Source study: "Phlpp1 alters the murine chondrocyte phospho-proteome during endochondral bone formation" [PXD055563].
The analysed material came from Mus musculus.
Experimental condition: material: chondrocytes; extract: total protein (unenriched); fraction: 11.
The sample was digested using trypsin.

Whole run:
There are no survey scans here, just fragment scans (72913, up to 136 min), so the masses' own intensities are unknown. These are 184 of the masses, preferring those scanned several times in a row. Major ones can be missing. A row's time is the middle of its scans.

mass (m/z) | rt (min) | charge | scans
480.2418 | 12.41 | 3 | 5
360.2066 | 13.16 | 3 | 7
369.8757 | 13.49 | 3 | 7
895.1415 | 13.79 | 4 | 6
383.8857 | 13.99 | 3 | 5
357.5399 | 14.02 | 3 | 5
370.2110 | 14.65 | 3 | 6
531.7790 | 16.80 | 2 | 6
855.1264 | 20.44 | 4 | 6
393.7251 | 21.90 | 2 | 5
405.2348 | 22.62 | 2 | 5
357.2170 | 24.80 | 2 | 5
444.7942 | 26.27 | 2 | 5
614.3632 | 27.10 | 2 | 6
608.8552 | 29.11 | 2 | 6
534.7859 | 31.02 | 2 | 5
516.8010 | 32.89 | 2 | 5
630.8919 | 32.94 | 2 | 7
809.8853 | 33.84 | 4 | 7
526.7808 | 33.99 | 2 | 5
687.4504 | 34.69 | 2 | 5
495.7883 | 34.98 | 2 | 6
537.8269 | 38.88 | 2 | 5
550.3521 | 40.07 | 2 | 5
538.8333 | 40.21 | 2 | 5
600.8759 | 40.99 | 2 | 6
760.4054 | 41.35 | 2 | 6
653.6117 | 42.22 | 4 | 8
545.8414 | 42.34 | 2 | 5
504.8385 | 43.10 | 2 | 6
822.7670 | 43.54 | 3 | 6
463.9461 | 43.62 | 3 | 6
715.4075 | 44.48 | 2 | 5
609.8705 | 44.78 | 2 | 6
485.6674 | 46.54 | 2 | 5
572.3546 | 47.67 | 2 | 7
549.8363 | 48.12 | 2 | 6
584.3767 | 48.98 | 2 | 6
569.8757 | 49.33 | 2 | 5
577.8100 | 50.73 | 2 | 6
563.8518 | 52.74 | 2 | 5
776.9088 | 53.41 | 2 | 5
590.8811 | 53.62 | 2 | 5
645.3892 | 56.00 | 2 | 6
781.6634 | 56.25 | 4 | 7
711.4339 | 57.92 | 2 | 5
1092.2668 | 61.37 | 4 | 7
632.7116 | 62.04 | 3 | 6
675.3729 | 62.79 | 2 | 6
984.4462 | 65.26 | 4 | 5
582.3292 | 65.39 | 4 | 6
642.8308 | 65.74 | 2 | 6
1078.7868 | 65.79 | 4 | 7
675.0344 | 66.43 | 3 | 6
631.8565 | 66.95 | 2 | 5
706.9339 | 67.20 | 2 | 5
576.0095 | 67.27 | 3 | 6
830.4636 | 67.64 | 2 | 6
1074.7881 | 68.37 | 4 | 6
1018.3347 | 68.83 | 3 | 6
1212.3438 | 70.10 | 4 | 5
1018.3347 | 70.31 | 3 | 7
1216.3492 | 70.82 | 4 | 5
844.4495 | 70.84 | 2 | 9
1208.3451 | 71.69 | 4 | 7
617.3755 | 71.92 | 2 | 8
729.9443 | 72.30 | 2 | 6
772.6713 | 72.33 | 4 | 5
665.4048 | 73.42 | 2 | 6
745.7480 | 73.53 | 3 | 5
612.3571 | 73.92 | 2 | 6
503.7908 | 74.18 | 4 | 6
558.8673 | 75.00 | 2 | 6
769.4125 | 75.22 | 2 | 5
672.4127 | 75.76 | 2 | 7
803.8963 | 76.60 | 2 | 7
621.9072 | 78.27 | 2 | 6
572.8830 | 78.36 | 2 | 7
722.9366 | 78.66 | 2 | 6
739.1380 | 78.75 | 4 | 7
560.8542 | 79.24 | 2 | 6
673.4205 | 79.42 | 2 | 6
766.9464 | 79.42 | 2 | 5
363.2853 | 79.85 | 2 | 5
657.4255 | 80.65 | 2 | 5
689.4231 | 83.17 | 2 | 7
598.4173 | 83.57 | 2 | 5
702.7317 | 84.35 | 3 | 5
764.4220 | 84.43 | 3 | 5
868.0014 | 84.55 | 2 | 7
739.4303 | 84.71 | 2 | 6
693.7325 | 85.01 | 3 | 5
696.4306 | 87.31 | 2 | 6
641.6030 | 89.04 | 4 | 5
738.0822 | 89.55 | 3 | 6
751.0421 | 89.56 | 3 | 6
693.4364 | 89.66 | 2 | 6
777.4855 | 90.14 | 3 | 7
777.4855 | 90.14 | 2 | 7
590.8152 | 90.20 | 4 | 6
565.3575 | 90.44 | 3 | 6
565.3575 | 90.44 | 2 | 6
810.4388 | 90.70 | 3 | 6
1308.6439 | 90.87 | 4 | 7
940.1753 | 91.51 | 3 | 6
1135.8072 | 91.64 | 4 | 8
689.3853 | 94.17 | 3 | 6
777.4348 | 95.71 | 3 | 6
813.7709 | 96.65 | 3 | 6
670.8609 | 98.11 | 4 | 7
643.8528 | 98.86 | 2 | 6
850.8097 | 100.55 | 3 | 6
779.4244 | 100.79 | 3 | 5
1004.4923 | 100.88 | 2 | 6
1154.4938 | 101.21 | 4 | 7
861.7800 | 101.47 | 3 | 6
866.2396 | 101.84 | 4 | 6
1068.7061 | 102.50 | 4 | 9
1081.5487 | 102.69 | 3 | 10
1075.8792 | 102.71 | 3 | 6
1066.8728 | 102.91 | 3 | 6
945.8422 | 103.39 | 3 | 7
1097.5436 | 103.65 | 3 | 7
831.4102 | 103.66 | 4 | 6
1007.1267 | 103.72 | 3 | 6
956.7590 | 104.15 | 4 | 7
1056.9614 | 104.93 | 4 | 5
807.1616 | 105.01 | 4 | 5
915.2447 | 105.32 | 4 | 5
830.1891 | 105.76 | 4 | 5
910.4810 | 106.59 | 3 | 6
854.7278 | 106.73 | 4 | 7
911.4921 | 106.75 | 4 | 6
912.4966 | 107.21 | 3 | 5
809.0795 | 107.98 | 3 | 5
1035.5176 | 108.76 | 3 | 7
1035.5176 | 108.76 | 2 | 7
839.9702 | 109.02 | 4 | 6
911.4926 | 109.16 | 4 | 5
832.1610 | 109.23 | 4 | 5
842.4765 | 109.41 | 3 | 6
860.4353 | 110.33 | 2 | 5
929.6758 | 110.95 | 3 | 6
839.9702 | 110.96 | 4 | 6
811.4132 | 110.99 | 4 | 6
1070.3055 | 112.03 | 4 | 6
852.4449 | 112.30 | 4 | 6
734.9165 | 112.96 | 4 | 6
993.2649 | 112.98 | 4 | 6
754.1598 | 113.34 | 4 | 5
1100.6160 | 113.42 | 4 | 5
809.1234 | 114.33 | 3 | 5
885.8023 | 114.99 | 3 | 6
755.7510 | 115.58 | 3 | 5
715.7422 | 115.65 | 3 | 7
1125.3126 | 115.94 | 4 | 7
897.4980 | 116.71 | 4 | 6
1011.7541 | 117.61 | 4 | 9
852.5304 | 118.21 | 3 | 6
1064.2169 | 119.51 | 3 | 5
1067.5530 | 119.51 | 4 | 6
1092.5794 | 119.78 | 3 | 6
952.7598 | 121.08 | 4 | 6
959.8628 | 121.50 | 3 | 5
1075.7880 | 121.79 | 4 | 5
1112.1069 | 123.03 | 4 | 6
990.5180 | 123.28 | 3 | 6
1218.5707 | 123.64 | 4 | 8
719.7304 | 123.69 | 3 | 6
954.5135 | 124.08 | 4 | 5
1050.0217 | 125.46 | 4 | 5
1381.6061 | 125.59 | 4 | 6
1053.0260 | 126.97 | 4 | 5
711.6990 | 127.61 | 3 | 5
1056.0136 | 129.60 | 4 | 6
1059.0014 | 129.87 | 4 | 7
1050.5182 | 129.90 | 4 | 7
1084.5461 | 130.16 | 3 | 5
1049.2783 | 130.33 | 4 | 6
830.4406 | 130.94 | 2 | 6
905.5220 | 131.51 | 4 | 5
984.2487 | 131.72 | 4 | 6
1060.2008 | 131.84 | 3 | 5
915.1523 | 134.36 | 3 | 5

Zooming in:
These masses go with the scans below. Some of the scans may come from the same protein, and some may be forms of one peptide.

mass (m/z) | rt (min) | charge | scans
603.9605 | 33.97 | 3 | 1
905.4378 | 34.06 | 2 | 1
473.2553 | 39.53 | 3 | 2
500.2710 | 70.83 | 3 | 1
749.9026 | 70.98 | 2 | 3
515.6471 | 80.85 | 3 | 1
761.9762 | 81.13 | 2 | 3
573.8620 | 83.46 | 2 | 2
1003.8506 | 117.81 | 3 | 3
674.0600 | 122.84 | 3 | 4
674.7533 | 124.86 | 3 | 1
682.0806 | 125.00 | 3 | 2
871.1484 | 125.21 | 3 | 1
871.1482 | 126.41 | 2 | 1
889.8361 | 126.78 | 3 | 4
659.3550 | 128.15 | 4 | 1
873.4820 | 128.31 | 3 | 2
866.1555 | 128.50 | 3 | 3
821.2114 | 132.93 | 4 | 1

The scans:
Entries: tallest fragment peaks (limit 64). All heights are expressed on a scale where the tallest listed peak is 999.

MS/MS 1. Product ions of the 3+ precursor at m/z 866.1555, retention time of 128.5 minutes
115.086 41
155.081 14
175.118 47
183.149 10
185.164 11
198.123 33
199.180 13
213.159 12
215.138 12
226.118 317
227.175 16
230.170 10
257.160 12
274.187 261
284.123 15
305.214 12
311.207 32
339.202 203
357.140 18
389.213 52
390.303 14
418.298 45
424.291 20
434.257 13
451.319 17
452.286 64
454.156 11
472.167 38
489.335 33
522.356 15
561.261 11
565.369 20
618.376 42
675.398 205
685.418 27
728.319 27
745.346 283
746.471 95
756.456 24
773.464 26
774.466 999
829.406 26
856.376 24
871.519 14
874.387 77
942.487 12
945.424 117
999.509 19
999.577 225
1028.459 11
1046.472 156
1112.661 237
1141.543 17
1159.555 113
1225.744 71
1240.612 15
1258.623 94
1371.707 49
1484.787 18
Explained peaks:
175.12,y1
185.16,internal IV-CO
198.12,internal PQ-CO
199.18,internal LL-CO
213.16,internal IV
215.14,internal LT
226.12,internal PQ
227.18,internal LL
257.16,y2-NH3
274.19,y2
305.21,whole tag
339.20,internal PQL
357.14,internal PSGD
389.21,y3
390.30,a1
418.30,b1
452.29,internal PQLL
472.17,internal PSGDD
489.34,b2
561.26,y5
565.37,internal PQLLI
618.38,b3
675.40,b4
728.32,y7-NH3
745.35,y7
746.47,a5
756.46,b5-H2O
774.47,b5
856.38,y8-H2O
871.52,b6
874.39,y8
945.42,y9
999.58,b7
1028.46,y10-H2O
1046.47,y10
1112.66,b8
1141.54,y11-H2O
1159.56,y11
1225.74,b9
1240.61,y12-H2O
1258.62,y12
1371.71,y13
1484.79,y14
Best candidate: [TMTpro]-IAEGVPQLLIVLTAEPSGDDVR (99%)

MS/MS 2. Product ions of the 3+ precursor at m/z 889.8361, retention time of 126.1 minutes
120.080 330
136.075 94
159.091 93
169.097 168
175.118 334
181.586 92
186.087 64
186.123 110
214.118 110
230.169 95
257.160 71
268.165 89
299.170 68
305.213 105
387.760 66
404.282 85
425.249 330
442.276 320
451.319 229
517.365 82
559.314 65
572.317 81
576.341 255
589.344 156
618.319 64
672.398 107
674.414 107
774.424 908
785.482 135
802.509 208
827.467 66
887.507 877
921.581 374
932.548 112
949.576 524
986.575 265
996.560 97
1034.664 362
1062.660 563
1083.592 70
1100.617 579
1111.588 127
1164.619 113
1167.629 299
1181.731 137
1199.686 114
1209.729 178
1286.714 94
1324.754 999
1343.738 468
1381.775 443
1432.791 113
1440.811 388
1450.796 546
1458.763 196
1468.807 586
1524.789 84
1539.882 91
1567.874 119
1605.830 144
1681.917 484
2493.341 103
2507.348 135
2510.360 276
Explained peaks:
120.08,imm(F)
169.10,internal PA
175.12,y1
186.09,internal GQ
186.12,internal VN-CO
214.12,internal VN
257.16,y2-NH3
268.17,internal PAV
299.17,internal LGQ
305.21,whole tag
425.25,y4-NH3
442.28,y4
559.31,b2-NH3
572.32,y5-NH3
576.34,b2
589.34,y5
672.40,b3-NH3
774.42,y7
785.48,b4-NH3
802.51,b4
887.51,y8
921.58,a5
932.55,b5-NH3
949.58,b5
986.58,y9
1034.66,a6
1062.66,b6
1083.59,y10-NH3
1100.62,y10
1181.73,a7
1199.69,y11
1209.73,b7
1286.71,y12
1324.75,b8
1343.74,y13
1381.78,b9
1440.81,a10
1450.80,b10-H2O
1458.76,y14
1468.81,b10
1539.88,a11
1567.87,b11
1605.83,y15
1681.92,b12
Best candidate: [TMTpro]-RDILFLFDGSVNVLGQFPAVR (99%)

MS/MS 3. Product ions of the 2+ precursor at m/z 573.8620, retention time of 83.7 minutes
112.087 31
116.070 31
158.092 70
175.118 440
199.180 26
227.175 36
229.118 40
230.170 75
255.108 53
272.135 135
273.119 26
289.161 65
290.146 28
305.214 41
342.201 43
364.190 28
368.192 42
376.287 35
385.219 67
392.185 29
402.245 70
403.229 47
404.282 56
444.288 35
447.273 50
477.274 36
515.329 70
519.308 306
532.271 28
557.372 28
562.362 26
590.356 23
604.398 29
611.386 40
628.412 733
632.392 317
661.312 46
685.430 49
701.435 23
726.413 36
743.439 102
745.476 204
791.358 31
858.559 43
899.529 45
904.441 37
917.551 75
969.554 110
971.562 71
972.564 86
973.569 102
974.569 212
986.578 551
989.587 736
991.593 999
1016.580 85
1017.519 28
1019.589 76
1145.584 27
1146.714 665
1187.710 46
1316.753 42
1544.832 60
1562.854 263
Explained peaks:
112.09,imm(R-NH3)
158.09,y1-NH3
175.12,y1
272.14,y2-NH3
289.16,y2
305.21,whole tag
342.20,internal DII
376.29,a1
385.22,y3-NH3
402.25,y3
404.28,b1
515.33,y4
519.31,b2
604.40,a3
611.39,y5-NH3
628.41,y5
632.39,b3
726.41,y6-NH3
743.44,y6
745.48,b4
858.56,b5
1146.71,prec
Best candidate: [TMTpro]-VDIILNR (99%)

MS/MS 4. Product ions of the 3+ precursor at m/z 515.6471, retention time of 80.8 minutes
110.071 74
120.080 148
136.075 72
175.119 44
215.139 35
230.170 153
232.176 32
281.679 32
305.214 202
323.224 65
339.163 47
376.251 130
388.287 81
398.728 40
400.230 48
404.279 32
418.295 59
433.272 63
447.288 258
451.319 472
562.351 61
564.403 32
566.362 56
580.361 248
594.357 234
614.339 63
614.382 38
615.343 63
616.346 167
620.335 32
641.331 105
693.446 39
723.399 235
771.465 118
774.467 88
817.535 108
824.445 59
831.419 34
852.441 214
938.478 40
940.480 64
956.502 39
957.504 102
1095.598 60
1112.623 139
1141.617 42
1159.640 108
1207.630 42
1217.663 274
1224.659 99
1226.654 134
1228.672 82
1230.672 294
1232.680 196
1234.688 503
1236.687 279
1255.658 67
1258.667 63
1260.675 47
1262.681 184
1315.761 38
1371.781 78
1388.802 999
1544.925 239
Explained peaks: -
Best candidate: unknown

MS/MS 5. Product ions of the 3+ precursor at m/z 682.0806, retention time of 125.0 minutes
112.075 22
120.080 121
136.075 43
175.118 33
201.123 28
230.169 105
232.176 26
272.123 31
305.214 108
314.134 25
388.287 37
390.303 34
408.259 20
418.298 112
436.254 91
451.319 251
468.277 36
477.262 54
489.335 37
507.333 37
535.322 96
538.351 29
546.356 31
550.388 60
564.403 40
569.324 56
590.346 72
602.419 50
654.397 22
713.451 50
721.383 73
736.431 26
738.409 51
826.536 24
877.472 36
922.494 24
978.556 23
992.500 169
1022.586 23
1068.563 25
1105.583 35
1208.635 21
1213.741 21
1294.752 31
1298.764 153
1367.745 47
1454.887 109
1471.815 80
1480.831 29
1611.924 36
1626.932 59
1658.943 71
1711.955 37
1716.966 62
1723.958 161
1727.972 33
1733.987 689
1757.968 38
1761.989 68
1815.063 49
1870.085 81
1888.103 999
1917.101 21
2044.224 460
Explained peaks: -
Best candidate: unidentified

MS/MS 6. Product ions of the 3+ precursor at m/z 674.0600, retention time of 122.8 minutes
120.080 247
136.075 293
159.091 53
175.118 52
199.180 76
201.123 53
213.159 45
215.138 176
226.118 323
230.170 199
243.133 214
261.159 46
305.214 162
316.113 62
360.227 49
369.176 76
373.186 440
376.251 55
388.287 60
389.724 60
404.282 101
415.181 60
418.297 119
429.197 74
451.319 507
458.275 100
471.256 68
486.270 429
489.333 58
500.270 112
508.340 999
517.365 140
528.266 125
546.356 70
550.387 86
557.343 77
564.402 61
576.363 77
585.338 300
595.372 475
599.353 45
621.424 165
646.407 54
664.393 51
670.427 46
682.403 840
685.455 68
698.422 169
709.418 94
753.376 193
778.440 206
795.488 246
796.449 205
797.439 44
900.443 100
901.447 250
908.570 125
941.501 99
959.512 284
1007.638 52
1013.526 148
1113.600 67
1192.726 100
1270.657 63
Explained peaks:
120.08,imm(F)
201.12,internal IS
213.16,internal LV
215.14,a2
226.12,internal PQ
243.13,b2
261.16,internal FL
305.21,whole tag
316.11,internal EEG
360.23,internal FLV
373.19,internal PQF
415.18,internal EEGV
429.20,b4
451.32,y1
486.27,internal PQFL
500.27,a5
508.34,y2
528.27,b5
585.34,internal PQFLV
595.37,y3
664.39,y4-H2O
682.40,y4
698.42,y10++
753.38,b7
795.49,y5
900.44,b8
908.57,y6
1007.64,y7
1013.53,b9
Best candidate: IEEGVPQFLVLISSGK[TMTpro] (99%)

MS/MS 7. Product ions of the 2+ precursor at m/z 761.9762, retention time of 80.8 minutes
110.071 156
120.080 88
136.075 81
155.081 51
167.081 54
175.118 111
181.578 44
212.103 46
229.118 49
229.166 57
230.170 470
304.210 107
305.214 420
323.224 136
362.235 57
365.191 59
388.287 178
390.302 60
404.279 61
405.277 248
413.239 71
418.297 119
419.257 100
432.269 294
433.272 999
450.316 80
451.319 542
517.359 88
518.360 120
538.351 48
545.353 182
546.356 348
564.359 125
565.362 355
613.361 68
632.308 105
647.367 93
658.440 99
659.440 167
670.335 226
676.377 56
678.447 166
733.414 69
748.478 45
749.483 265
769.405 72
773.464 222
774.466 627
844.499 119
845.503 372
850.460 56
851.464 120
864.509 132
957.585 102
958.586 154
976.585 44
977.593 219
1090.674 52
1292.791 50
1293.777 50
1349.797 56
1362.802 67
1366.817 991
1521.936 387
Explained peaks:
229.12,internal ID
305.21,whole tag
405.28,a1
413.24,internal IIDA
433.27,b1
451.32,y1
518.36,a2
546.36,b2
565.36,y2
659.44,b3
678.45,y3
749.48,y4
774.47,b4
845.50,b5
864.51,y5
958.59,b6
977.59,y6
1090.67,y7
Best candidate: [TMTpro]-QIIDAINK[TMTpro] (99%)

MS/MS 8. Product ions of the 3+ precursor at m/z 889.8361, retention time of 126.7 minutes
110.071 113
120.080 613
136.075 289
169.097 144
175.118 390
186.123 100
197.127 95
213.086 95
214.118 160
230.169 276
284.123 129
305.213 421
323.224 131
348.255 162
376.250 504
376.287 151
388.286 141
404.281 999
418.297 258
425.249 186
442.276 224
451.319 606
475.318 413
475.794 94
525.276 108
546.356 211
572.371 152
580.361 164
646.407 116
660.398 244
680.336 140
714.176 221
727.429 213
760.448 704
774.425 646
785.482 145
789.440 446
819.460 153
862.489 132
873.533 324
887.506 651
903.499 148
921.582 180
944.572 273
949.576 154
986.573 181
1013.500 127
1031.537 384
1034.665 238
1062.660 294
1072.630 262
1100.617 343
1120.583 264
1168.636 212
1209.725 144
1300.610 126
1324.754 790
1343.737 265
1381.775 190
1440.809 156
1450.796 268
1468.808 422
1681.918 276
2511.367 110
Same precursor as scan 2. Recurring here: that scan's b12, y1, y4, y7, y8, y9, y10 and y13.
Explained peaks:
120.08,imm(F)
175.12,y1
305.21,whole tag
425.25,y4-NH3
442.28,y4
774.43,y7
785.48,b4-NH3
887.51,y8
921.58,a5
949.58,b5
986.57,y9
1034.67,a6
1062.66,b6
1100.62,y10
1209.73,b7
1324.75,b8
1343.74,y13
1381.78,b9
1440.81,a10
1450.80,b10-H2O
1468.81,b10
1681.92,b12
Best candidate: [TMTpro]-RDILFLFDGSVNVLGQFPAVR (99%)

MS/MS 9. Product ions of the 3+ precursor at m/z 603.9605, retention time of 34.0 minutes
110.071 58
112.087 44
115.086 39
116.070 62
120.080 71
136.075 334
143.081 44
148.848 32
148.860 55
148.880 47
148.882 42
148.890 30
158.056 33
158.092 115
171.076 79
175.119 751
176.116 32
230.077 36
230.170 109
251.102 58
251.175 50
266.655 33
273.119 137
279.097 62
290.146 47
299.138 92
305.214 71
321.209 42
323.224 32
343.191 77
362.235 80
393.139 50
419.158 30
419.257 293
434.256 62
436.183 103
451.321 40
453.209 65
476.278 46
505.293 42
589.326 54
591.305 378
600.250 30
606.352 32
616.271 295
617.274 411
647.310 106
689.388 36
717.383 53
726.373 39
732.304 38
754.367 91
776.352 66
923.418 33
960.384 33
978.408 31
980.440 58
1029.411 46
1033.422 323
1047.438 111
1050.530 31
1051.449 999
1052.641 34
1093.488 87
Explained peaks:
112.09,imm(R-NH3)
120.08,imm(F)
158.09,y1-NH3
175.12,y1
305.21,whole tag
362.24,b1
419.26,b2
453.21,y8-H2O++
589.33,b4
616.27,internal P[Oxidation]GQP[Oxidation]GF
647.31,y6
689.39,a5
717.38,b5
776.35,y7
923.42,y8
980.44,y9
1093.49,y10
Best candidate: [TMTpro]-GGP[Oxidation]GQP[Oxidation]GFEGEQGTR (75%)

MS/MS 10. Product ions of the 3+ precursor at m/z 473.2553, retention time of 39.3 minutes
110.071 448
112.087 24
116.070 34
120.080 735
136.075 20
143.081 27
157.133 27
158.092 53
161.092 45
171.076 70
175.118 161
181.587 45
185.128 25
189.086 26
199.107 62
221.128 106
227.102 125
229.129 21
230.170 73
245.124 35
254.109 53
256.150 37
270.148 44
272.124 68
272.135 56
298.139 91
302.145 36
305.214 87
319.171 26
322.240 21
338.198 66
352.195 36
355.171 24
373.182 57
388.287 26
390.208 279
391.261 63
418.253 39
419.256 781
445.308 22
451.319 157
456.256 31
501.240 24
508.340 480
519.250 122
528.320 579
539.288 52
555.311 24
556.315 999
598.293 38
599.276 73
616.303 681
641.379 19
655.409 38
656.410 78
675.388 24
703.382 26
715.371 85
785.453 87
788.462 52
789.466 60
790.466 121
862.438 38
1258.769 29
Explained peaks:
110.07,imm(H)
112.09,imm(R-NH3)
120.08,imm(F)
158.09,y1-NH3
175.12,y1
199.11,internal PE-CO
227.10,internal PE
245.12,y2-NH3
270.15,b2-NH3++
298.14,internal PEA
302.15,y3-NH3
305.21,whole tag
319.17,y3
352.20,b3++
373.18,y4-NH3
390.21,y4
391.26,a1
419.26,b1
501.24,y5-H2O
519.25,y5
528.32,a2
539.29,b2-NH3
556.32,b2
598.29,y6-H2O
599.28,y6-NH3
616.30,y6
675.39,a3
703.38,b3
715.37,y7
862.44,y8
Best candidate: [TMTpro]-NHFVPEAGSR (99%)

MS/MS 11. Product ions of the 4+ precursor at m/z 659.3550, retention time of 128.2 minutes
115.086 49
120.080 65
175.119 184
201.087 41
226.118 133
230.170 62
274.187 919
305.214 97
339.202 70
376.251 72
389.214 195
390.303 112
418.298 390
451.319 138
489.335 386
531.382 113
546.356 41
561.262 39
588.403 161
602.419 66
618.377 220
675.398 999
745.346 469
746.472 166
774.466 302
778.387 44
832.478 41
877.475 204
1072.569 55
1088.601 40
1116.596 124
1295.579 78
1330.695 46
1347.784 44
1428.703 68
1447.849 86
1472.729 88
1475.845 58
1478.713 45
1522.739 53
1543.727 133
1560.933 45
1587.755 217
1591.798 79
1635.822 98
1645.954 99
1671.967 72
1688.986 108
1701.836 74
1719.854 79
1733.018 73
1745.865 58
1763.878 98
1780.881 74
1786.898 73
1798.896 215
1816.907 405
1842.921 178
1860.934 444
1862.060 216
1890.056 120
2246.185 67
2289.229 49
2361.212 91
Compared with scan 1, the neutral mass is about 37.95 Da heavier. Recurring here: that scan's b3, b4, b5, y1, y2, y3, y5 and y7. Moved by the same mass: that scan's y14 to 1522.74.
Explained peaks:
175.12,y1
201.09,internal AE
226.12,internal PQ
274.19,y2
305.21,whole tag
339.20,internal PQL
389.21,y3
390.30,a1
418.30,b1
489.34,b2
561.26,y5
618.38,b3
675.40,b4
745.35,y7
746.47,a5
774.47,b5
1522.74,y14
1635.82,y15
1745.87,y16-H2O
1763.88,y16
1842.92,y17-H2O
1860.93,y17
1862.06,a15
1890.06,b15
2246.19,b19
2361.21,b20
Best candidate: [TMTpro]-IAEGVPQLLIVLTAEPSGDDVR and a calcium ion in place of two protons (+37.947 Da), position not fixed by the fragments (90%)

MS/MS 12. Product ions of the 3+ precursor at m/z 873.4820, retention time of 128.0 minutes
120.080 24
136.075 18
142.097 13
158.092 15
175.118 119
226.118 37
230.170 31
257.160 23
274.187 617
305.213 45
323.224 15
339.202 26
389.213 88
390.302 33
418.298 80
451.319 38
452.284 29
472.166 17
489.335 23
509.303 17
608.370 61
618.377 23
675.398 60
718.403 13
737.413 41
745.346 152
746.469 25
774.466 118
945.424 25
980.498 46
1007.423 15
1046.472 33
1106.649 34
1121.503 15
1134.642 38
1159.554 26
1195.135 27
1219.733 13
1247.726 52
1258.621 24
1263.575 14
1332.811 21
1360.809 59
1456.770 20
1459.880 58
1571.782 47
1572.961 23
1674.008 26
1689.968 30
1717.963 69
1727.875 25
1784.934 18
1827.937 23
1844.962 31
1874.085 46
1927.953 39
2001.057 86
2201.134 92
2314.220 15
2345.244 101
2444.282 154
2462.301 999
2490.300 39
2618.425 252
Explained peaks: -
Best candidate: unidentified

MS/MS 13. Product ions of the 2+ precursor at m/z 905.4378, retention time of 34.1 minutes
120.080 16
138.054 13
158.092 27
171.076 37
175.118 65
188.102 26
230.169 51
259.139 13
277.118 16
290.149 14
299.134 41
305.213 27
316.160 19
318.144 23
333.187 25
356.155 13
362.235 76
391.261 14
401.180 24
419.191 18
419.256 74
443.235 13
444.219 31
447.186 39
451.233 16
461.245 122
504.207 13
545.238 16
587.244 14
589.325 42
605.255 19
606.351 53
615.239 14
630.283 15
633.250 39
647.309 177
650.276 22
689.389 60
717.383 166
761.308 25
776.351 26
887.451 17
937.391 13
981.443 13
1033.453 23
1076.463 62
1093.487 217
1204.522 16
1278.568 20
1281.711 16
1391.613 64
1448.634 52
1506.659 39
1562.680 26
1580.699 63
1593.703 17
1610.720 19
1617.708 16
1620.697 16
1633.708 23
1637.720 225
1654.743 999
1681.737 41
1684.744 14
Explained peaks:
120.08,imm(F)
158.09,y1-NH3
175.12,y1
259.14,y2-NH3
299.13,internal P[Oxidation]GQ
305.21,whole tag
316.16,y3-NH3
318.14,internal P[Oxidation]GF
333.19,y3
356.16,internal GP[Oxidation]GQ
362.24,b1
391.26,a2
419.26,b2
443.24,y4-H2O
444.22,y4-NH3
447.19,internal P[Oxidation]GFE
461.25,y4
504.21,internal P[Oxidation]GFEG
589.33,b4
630.28,y6-NH3
633.25,internal P[Oxidation]GFEGE
647.31,y6
689.39,a5
717.38,b5
776.35,y7
887.45,b7
1076.46,y10-NH3
1093.49,y10
1204.52,y11-NH3
1278.57,y12
1391.61,y13
1448.63,y14
Best candidate: [TMTpro]-GGP[Oxidation]GQP[Oxidation]GFEGEQGTR (75%)

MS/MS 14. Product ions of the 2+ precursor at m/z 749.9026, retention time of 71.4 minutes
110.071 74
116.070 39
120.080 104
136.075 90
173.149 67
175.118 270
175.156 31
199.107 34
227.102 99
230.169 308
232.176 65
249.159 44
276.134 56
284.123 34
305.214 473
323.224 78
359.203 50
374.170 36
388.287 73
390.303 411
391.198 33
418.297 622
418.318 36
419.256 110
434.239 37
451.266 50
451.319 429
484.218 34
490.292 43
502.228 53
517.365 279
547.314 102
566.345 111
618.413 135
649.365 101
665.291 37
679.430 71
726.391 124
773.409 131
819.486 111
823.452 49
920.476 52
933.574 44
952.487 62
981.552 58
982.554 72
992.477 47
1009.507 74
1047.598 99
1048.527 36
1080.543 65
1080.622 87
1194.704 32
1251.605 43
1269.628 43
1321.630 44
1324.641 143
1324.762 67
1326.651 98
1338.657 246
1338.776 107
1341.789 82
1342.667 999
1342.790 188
Explained peaks:
120.08,imm(F)
136.08,imm(Y)
175.12,y1
305.21,whole tag
419.26,b1
434.24,y3-NH3
451.27,y3
490.29,b2
547.31,b3
726.39,y5
773.41,b5
920.48,b6
952.49,y7
992.48,y8-NH3
1009.51,y8
1048.53,b7
1080.54,y9
Best candidate: [TMTpro]-NAGPEFQYIR (99%)
Probably mixed in: [TMTpro]-IVTSNLDK[TMTpro] (2+), giving y1 451.32, b2 517.37, y2 566.35, b3 618.41, y3 679.43, b5 819.49, y6 981.55, b7 1047.60, y7 1080.62

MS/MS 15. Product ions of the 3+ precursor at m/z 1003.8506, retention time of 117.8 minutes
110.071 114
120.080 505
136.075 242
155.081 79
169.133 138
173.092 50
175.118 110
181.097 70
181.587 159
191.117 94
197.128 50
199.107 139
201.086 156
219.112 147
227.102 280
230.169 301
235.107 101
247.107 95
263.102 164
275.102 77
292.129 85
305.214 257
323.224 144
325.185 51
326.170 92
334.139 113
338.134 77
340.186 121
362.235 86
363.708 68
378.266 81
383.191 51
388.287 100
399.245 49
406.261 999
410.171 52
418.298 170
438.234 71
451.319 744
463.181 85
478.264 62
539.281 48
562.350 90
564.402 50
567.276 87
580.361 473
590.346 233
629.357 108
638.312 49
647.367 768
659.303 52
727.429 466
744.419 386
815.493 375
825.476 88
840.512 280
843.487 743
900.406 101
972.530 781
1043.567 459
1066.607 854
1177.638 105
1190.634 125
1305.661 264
Explained peaks:
120.08,imm(F)
136.08,imm(Y)
155.08,internal GP
169.13,internal PV-CO
173.09,internal EA-CO
191.12,internal AF-CO
197.13,internal PV
199.11,internal PE-CO
201.09,internal EA
219.11,internal AF
227.10,internal PE
235.11,internal FD-CO
263.10,internal FD
292.13,internal YQ
305.21,whole tag
326.17,internal PVE
334.14,internal AFD
340.19,internal PEL
378.27,a1
383.19,internal GPVE
406.26,b1
410.17,internal FDF
438.23,internal PSGPV
451.32,y1
463.18,internal EAFD
562.35,a3
567.28,internal PSGPVE
580.36,y2
590.35,b3
629.36,b4-H2O
647.37,b4
659.30,internal PVEAFD
727.43,y3
744.42,b5
815.49,a6
825.48,b6-H2O
840.51,y4
843.49,b6
972.53,b7
1043.57,b8
1066.61,y6
1177.64,y7-NH3
1190.63,b9
1305.66,b10
Best candidate: [TMTpro]-TPSGPVEAFDFAEYQPELFEK[TMTpro] (99%)

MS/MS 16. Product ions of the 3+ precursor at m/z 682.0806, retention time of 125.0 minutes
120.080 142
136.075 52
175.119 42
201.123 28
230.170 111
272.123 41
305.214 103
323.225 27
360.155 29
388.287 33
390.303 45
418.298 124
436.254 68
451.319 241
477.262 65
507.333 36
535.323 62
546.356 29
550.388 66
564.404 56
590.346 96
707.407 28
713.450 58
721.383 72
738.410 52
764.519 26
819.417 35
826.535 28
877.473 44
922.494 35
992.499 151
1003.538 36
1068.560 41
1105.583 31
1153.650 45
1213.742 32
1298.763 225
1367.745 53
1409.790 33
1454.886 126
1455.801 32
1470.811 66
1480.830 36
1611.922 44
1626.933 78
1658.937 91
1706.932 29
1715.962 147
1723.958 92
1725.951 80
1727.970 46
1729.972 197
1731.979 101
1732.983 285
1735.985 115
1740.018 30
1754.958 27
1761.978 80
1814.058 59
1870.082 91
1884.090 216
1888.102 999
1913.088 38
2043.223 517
Explained peaks: -
Best candidate: none found

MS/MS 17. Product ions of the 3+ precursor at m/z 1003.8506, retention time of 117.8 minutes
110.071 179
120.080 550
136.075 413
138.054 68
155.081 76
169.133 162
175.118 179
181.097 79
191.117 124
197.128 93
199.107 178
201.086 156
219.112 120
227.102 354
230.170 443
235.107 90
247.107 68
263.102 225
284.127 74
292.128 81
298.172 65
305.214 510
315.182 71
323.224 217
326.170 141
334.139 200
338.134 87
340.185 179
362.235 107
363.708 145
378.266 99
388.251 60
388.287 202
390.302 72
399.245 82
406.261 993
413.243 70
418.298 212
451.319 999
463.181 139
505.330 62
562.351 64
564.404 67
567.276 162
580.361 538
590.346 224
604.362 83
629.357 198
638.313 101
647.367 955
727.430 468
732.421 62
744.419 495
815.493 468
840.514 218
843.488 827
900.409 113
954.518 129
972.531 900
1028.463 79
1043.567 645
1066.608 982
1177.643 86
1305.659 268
The same precursor as scan 15 and at about the same time. The peaks in common include scan 15's b7, b8, b10, y1, y2, y3, y4 and y6.
Explained peaks:
120.08,imm(F)
136.08,imm(Y)
155.08,internal GP
169.13,internal PV-CO
191.12,internal AF-CO
197.13,internal PV
199.11,internal PE-CO
201.09,internal EA
219.11,internal AF
227.10,internal PE
235.11,internal FD-CO
263.10,internal FD
292.13,internal YQ
305.21,whole tag
326.17,internal PVE
334.14,internal AFD
340.19,internal PEL
378.27,a1
406.26,b1
451.32,y1
463.18,internal EAFD
562.35,a3
567.28,internal PSGPVE
580.36,y2
590.35,b3
629.36,b4-H2O
647.37,b4
727.43,y3
744.42,b5
815.49,a6
840.51,y4
843.49,b6
954.52,b7-H2O
972.53,b7
1043.57,b8
1066.61,y6
1177.64,y7-NH3
1305.66,b10
Best candidate: [TMTpro]-TPSGPVEAFDFAEYQPELFEK[TMTpro] (99%)

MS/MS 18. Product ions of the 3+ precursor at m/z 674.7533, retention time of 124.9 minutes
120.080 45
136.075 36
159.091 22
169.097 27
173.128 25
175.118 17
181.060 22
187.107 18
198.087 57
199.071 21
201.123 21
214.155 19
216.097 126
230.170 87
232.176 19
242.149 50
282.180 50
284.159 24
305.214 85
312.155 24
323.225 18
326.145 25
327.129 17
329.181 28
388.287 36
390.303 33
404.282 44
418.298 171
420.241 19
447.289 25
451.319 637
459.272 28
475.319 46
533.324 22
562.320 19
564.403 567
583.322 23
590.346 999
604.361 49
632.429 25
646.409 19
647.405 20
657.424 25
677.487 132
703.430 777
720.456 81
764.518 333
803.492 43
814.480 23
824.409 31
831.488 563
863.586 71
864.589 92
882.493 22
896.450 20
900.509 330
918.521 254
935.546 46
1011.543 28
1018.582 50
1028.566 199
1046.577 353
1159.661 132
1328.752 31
Explained peaks:
169.10,internal VS-H2O
173.13,internal SL-CO
187.11,internal VS
198.09,internal QS-H2O
201.12,internal SL
214.16,internal LQ-CO
216.10,internal QS
242.15,internal LQ
305.21,whole tag
329.18,internal LQS
390.30,a1
418.30,b1
451.32,y1
475.32,b2
564.40,y2
590.35,b3
677.49,y3
703.43,b4
764.52,y4
803.49,a5
831.49,b5
863.59,y5
900.51,b6-H2O
918.52,b6
1018.58,a7
1028.57,b7-H2O
1046.58,b7
1159.66,b8
Best candidate: [TMTpro]-IGDLQSQIVSLLK[TMTpro] (99%)

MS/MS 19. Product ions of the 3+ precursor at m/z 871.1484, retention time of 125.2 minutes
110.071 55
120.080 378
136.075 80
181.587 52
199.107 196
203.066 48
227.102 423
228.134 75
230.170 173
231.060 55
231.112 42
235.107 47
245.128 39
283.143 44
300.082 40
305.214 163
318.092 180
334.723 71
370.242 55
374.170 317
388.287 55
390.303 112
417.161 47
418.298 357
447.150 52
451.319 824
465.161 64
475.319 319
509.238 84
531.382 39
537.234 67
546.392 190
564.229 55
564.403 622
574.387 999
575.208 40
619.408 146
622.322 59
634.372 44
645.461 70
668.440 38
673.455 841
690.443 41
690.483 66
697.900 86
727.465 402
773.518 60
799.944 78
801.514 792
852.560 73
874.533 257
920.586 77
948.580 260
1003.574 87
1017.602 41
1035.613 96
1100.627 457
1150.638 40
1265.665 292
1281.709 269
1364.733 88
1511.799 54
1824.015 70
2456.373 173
Explained peaks:
120.08,imm(F)
136.08,imm(Y)
199.11,internal PE-CO
203.07,internal SN[Deamidated]
227.10,internal PE
228.13,internal VQ
231.06,internal N[Deamidated]D
235.11,internal FS
245.13,internal FP
300.08,internal SN[Deamidated]D-H2O
305.21,whole tag
318.09,internal SN[Deamidated]D
374.17,internal FPE
390.30,a1
417.16,internal SN[Deamidated]DV
418.30,b1
451.32,y1
465.16,internal FSN[Deamidated]D
475.32,b2
537.23,internal PEFY
546.39,a3
564.40,y2
574.39,b3
645.46,a4
673.46,b4
727.47,y3
773.52,a5
801.51,b5
874.53,y4
920.59,a6
948.58,b6
1003.57,y5
1017.60,b7-H2O
1035.61,b7
1100.63,y6
1150.64,b8
1265.67,b9
1364.73,b10
1511.80,b11
Best candidate: [TMTpro]-IGVVQFSN[Deamidated]DVFPEFYLK[TMTpro] (99%)

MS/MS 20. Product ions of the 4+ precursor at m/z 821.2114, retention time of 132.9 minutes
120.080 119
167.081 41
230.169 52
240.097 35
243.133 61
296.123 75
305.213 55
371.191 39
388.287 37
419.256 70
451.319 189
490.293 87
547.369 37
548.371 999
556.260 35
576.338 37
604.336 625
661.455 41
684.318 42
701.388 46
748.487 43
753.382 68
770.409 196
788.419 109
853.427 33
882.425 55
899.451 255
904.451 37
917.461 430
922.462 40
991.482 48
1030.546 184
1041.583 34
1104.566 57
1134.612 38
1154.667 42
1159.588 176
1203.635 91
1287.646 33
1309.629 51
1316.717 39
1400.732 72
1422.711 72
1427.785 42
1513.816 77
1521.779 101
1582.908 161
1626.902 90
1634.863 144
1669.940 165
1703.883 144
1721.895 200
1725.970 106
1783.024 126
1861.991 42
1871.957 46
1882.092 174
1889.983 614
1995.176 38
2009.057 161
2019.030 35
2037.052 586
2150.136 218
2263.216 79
Explained peaks: -
Best candidate: no peptide assigned

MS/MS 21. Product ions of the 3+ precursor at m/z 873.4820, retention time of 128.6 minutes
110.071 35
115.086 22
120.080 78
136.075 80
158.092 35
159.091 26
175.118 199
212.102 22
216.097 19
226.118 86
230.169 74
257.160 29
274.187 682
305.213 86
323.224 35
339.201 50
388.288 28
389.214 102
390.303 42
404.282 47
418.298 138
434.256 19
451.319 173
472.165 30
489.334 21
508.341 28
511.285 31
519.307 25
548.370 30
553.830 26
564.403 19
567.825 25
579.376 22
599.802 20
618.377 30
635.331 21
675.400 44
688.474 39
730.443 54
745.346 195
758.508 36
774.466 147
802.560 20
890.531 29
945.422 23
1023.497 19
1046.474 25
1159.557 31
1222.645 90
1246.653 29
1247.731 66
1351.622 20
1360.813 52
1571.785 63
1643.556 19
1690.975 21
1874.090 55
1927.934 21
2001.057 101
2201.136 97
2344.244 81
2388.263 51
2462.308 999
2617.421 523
Explained peaks: -
Best candidate: unassigned

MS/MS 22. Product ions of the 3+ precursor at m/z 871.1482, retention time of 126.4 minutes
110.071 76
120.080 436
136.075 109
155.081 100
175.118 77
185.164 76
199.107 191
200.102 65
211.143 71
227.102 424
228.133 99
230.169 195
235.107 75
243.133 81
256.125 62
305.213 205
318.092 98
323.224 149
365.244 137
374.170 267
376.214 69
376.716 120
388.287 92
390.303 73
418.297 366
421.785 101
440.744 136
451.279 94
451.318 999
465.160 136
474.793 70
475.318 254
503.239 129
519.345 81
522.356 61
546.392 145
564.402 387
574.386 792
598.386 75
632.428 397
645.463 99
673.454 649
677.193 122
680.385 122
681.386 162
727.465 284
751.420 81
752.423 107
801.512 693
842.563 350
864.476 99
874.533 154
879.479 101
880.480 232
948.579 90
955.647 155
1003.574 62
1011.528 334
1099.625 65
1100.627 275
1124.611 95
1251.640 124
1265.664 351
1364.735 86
The same precursor as scan 19. The peaks in common include scan 19's b9, b10, y1, y2, y3, y4, y5 and y6.
Explained peaks:
120.08,imm(F)
136.08,imm(Y)
199.11,internal PE-CO
227.10,internal PE
228.13,internal VQ
235.11,internal FS
305.21,whole tag
318.09,internal SN[Deamidated]D
374.17,internal FPE
390.30,a1
418.30,b1
451.32,y1
465.16,internal FSN[Deamidated]D
475.32,b2
546.39,a3
564.40,y2
574.39,b3
645.46,a4
673.45,b4
727.47,y3
801.51,b5
874.53,y4
948.58,b6
1003.57,y5
1100.63,y6
1265.66,b9
1364.74,b10
Best candidate: [TMTpro]-IGVVQFSN[Deamidated]DVFPEFYLK[TMTpro] (95%)

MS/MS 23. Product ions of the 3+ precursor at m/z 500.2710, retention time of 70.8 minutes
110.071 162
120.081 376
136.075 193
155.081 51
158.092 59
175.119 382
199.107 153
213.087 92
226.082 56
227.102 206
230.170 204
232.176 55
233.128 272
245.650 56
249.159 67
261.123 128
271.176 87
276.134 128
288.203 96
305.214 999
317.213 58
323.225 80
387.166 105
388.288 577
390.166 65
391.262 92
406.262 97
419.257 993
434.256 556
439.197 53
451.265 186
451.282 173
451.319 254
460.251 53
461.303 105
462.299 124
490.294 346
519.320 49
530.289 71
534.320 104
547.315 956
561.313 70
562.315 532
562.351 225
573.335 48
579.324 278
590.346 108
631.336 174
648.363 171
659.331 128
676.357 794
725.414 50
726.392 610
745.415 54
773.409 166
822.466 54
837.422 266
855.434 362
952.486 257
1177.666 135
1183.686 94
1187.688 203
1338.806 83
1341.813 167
The same neutral mass as scan 14, at another charge. Shared peaks include scan 14's b1, b2, b3, b5, y1, y3, y5 and y7.
Explained peaks:
120.08,imm(F)
136.08,imm(Y)
155.08,internal GP
158.09,y1-NH3
175.12,y1
199.11,internal PE-CO
227.10,internal PE
271.18,y2-NH3
276.13,internal FQ
288.20,y2
305.21,whole tag
391.26,a1
419.26,b1
439.20,internal FQY
451.27,y3
462.30,a2
490.29,b2
519.32,a3
530.29,b3-NH3
547.32,b3
561.31,y4-H2O
579.32,y4
726.39,y5
745.42,a5
773.41,b5
837.42,y6-H2O
855.43,y6
952.49,y7
Best candidate: [TMTpro]-NAGPEFQYIR (99%)

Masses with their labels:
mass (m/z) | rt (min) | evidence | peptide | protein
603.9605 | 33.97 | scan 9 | [TMTpro]-GGP[Oxidation]GQP[Oxidation]GFEGEQGTR (uncertain) | Col6a3, if the peptide is right
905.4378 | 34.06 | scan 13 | [TMTpro]-GGP[Oxidation]GQP[Oxidation]GFEGEQGTR (uncertain) | Col6a3, if the peptide is right
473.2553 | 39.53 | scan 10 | [TMTpro]-NHFVPEAGSR | Col6a3
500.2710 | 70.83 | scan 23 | [TMTpro]-NAGPEFQYIR | Col6a3
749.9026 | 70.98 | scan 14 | [TMTpro]-NAGPEFQYIR | Col6a3
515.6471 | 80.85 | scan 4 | unlabelled | -
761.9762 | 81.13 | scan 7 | [TMTpro]-QIIDAINK[TMTpro] | Col6a3
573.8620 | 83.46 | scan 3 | [TMTpro]-VDIILNR | Col6a3
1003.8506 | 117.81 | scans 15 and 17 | [TMTpro]-TPSGPVEAFDFAEYQPELFEK[TMTpro] | Col6a3
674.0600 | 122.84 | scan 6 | IEEGVPQFLVLISSGK[TMTpro] | Col6a3
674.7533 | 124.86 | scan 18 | [TMTpro]-IGDLQSQIVSLLK[TMTpro] | Col6a3
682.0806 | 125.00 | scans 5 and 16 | unlabelled | -
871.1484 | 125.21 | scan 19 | [TMTpro]-IGVVQFSN[Deamidated]DVFPEFYLK[TMTpro] | Col6a3
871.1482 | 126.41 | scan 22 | [TMTpro]-IGVVQFSN[Deamidated]DVFPEFYLK[TMTpro] | Col6a3
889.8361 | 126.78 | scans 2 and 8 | [TMTpro]-RDILFLFDGSVNVLGQFPAVR | Col6a3
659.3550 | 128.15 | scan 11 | [TMTpro]-IAEGVPQLLIVLTAEPSGDDVR + a calcium ion in place of two protons (+37.947 Da) (site open) | Col6a3
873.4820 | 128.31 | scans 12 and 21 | unlabelled | -
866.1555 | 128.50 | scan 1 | [TMTpro]-IAEGVPQLLIVLTAEPSGDDVR | Col6a3
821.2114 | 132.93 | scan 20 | unlabelled | -

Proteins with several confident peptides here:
- Scans 1, 2, 3, 6, 7, 8, 10, 11, 14, 15, 17, 18, 19, 22 and 23: 10 peptides of Collagen alpha-3(VI) chain (Col6a3, E9PWQ3). These scans cover residues 835-855, 1001-1013, 1125-1146, 1240-1249, 1329-1344, 1472-1488, 1698-1705, 1726-1735, 1859-1865 and 1890-1910 of its 3284 residues. Scans 9 and 13 may belong here too.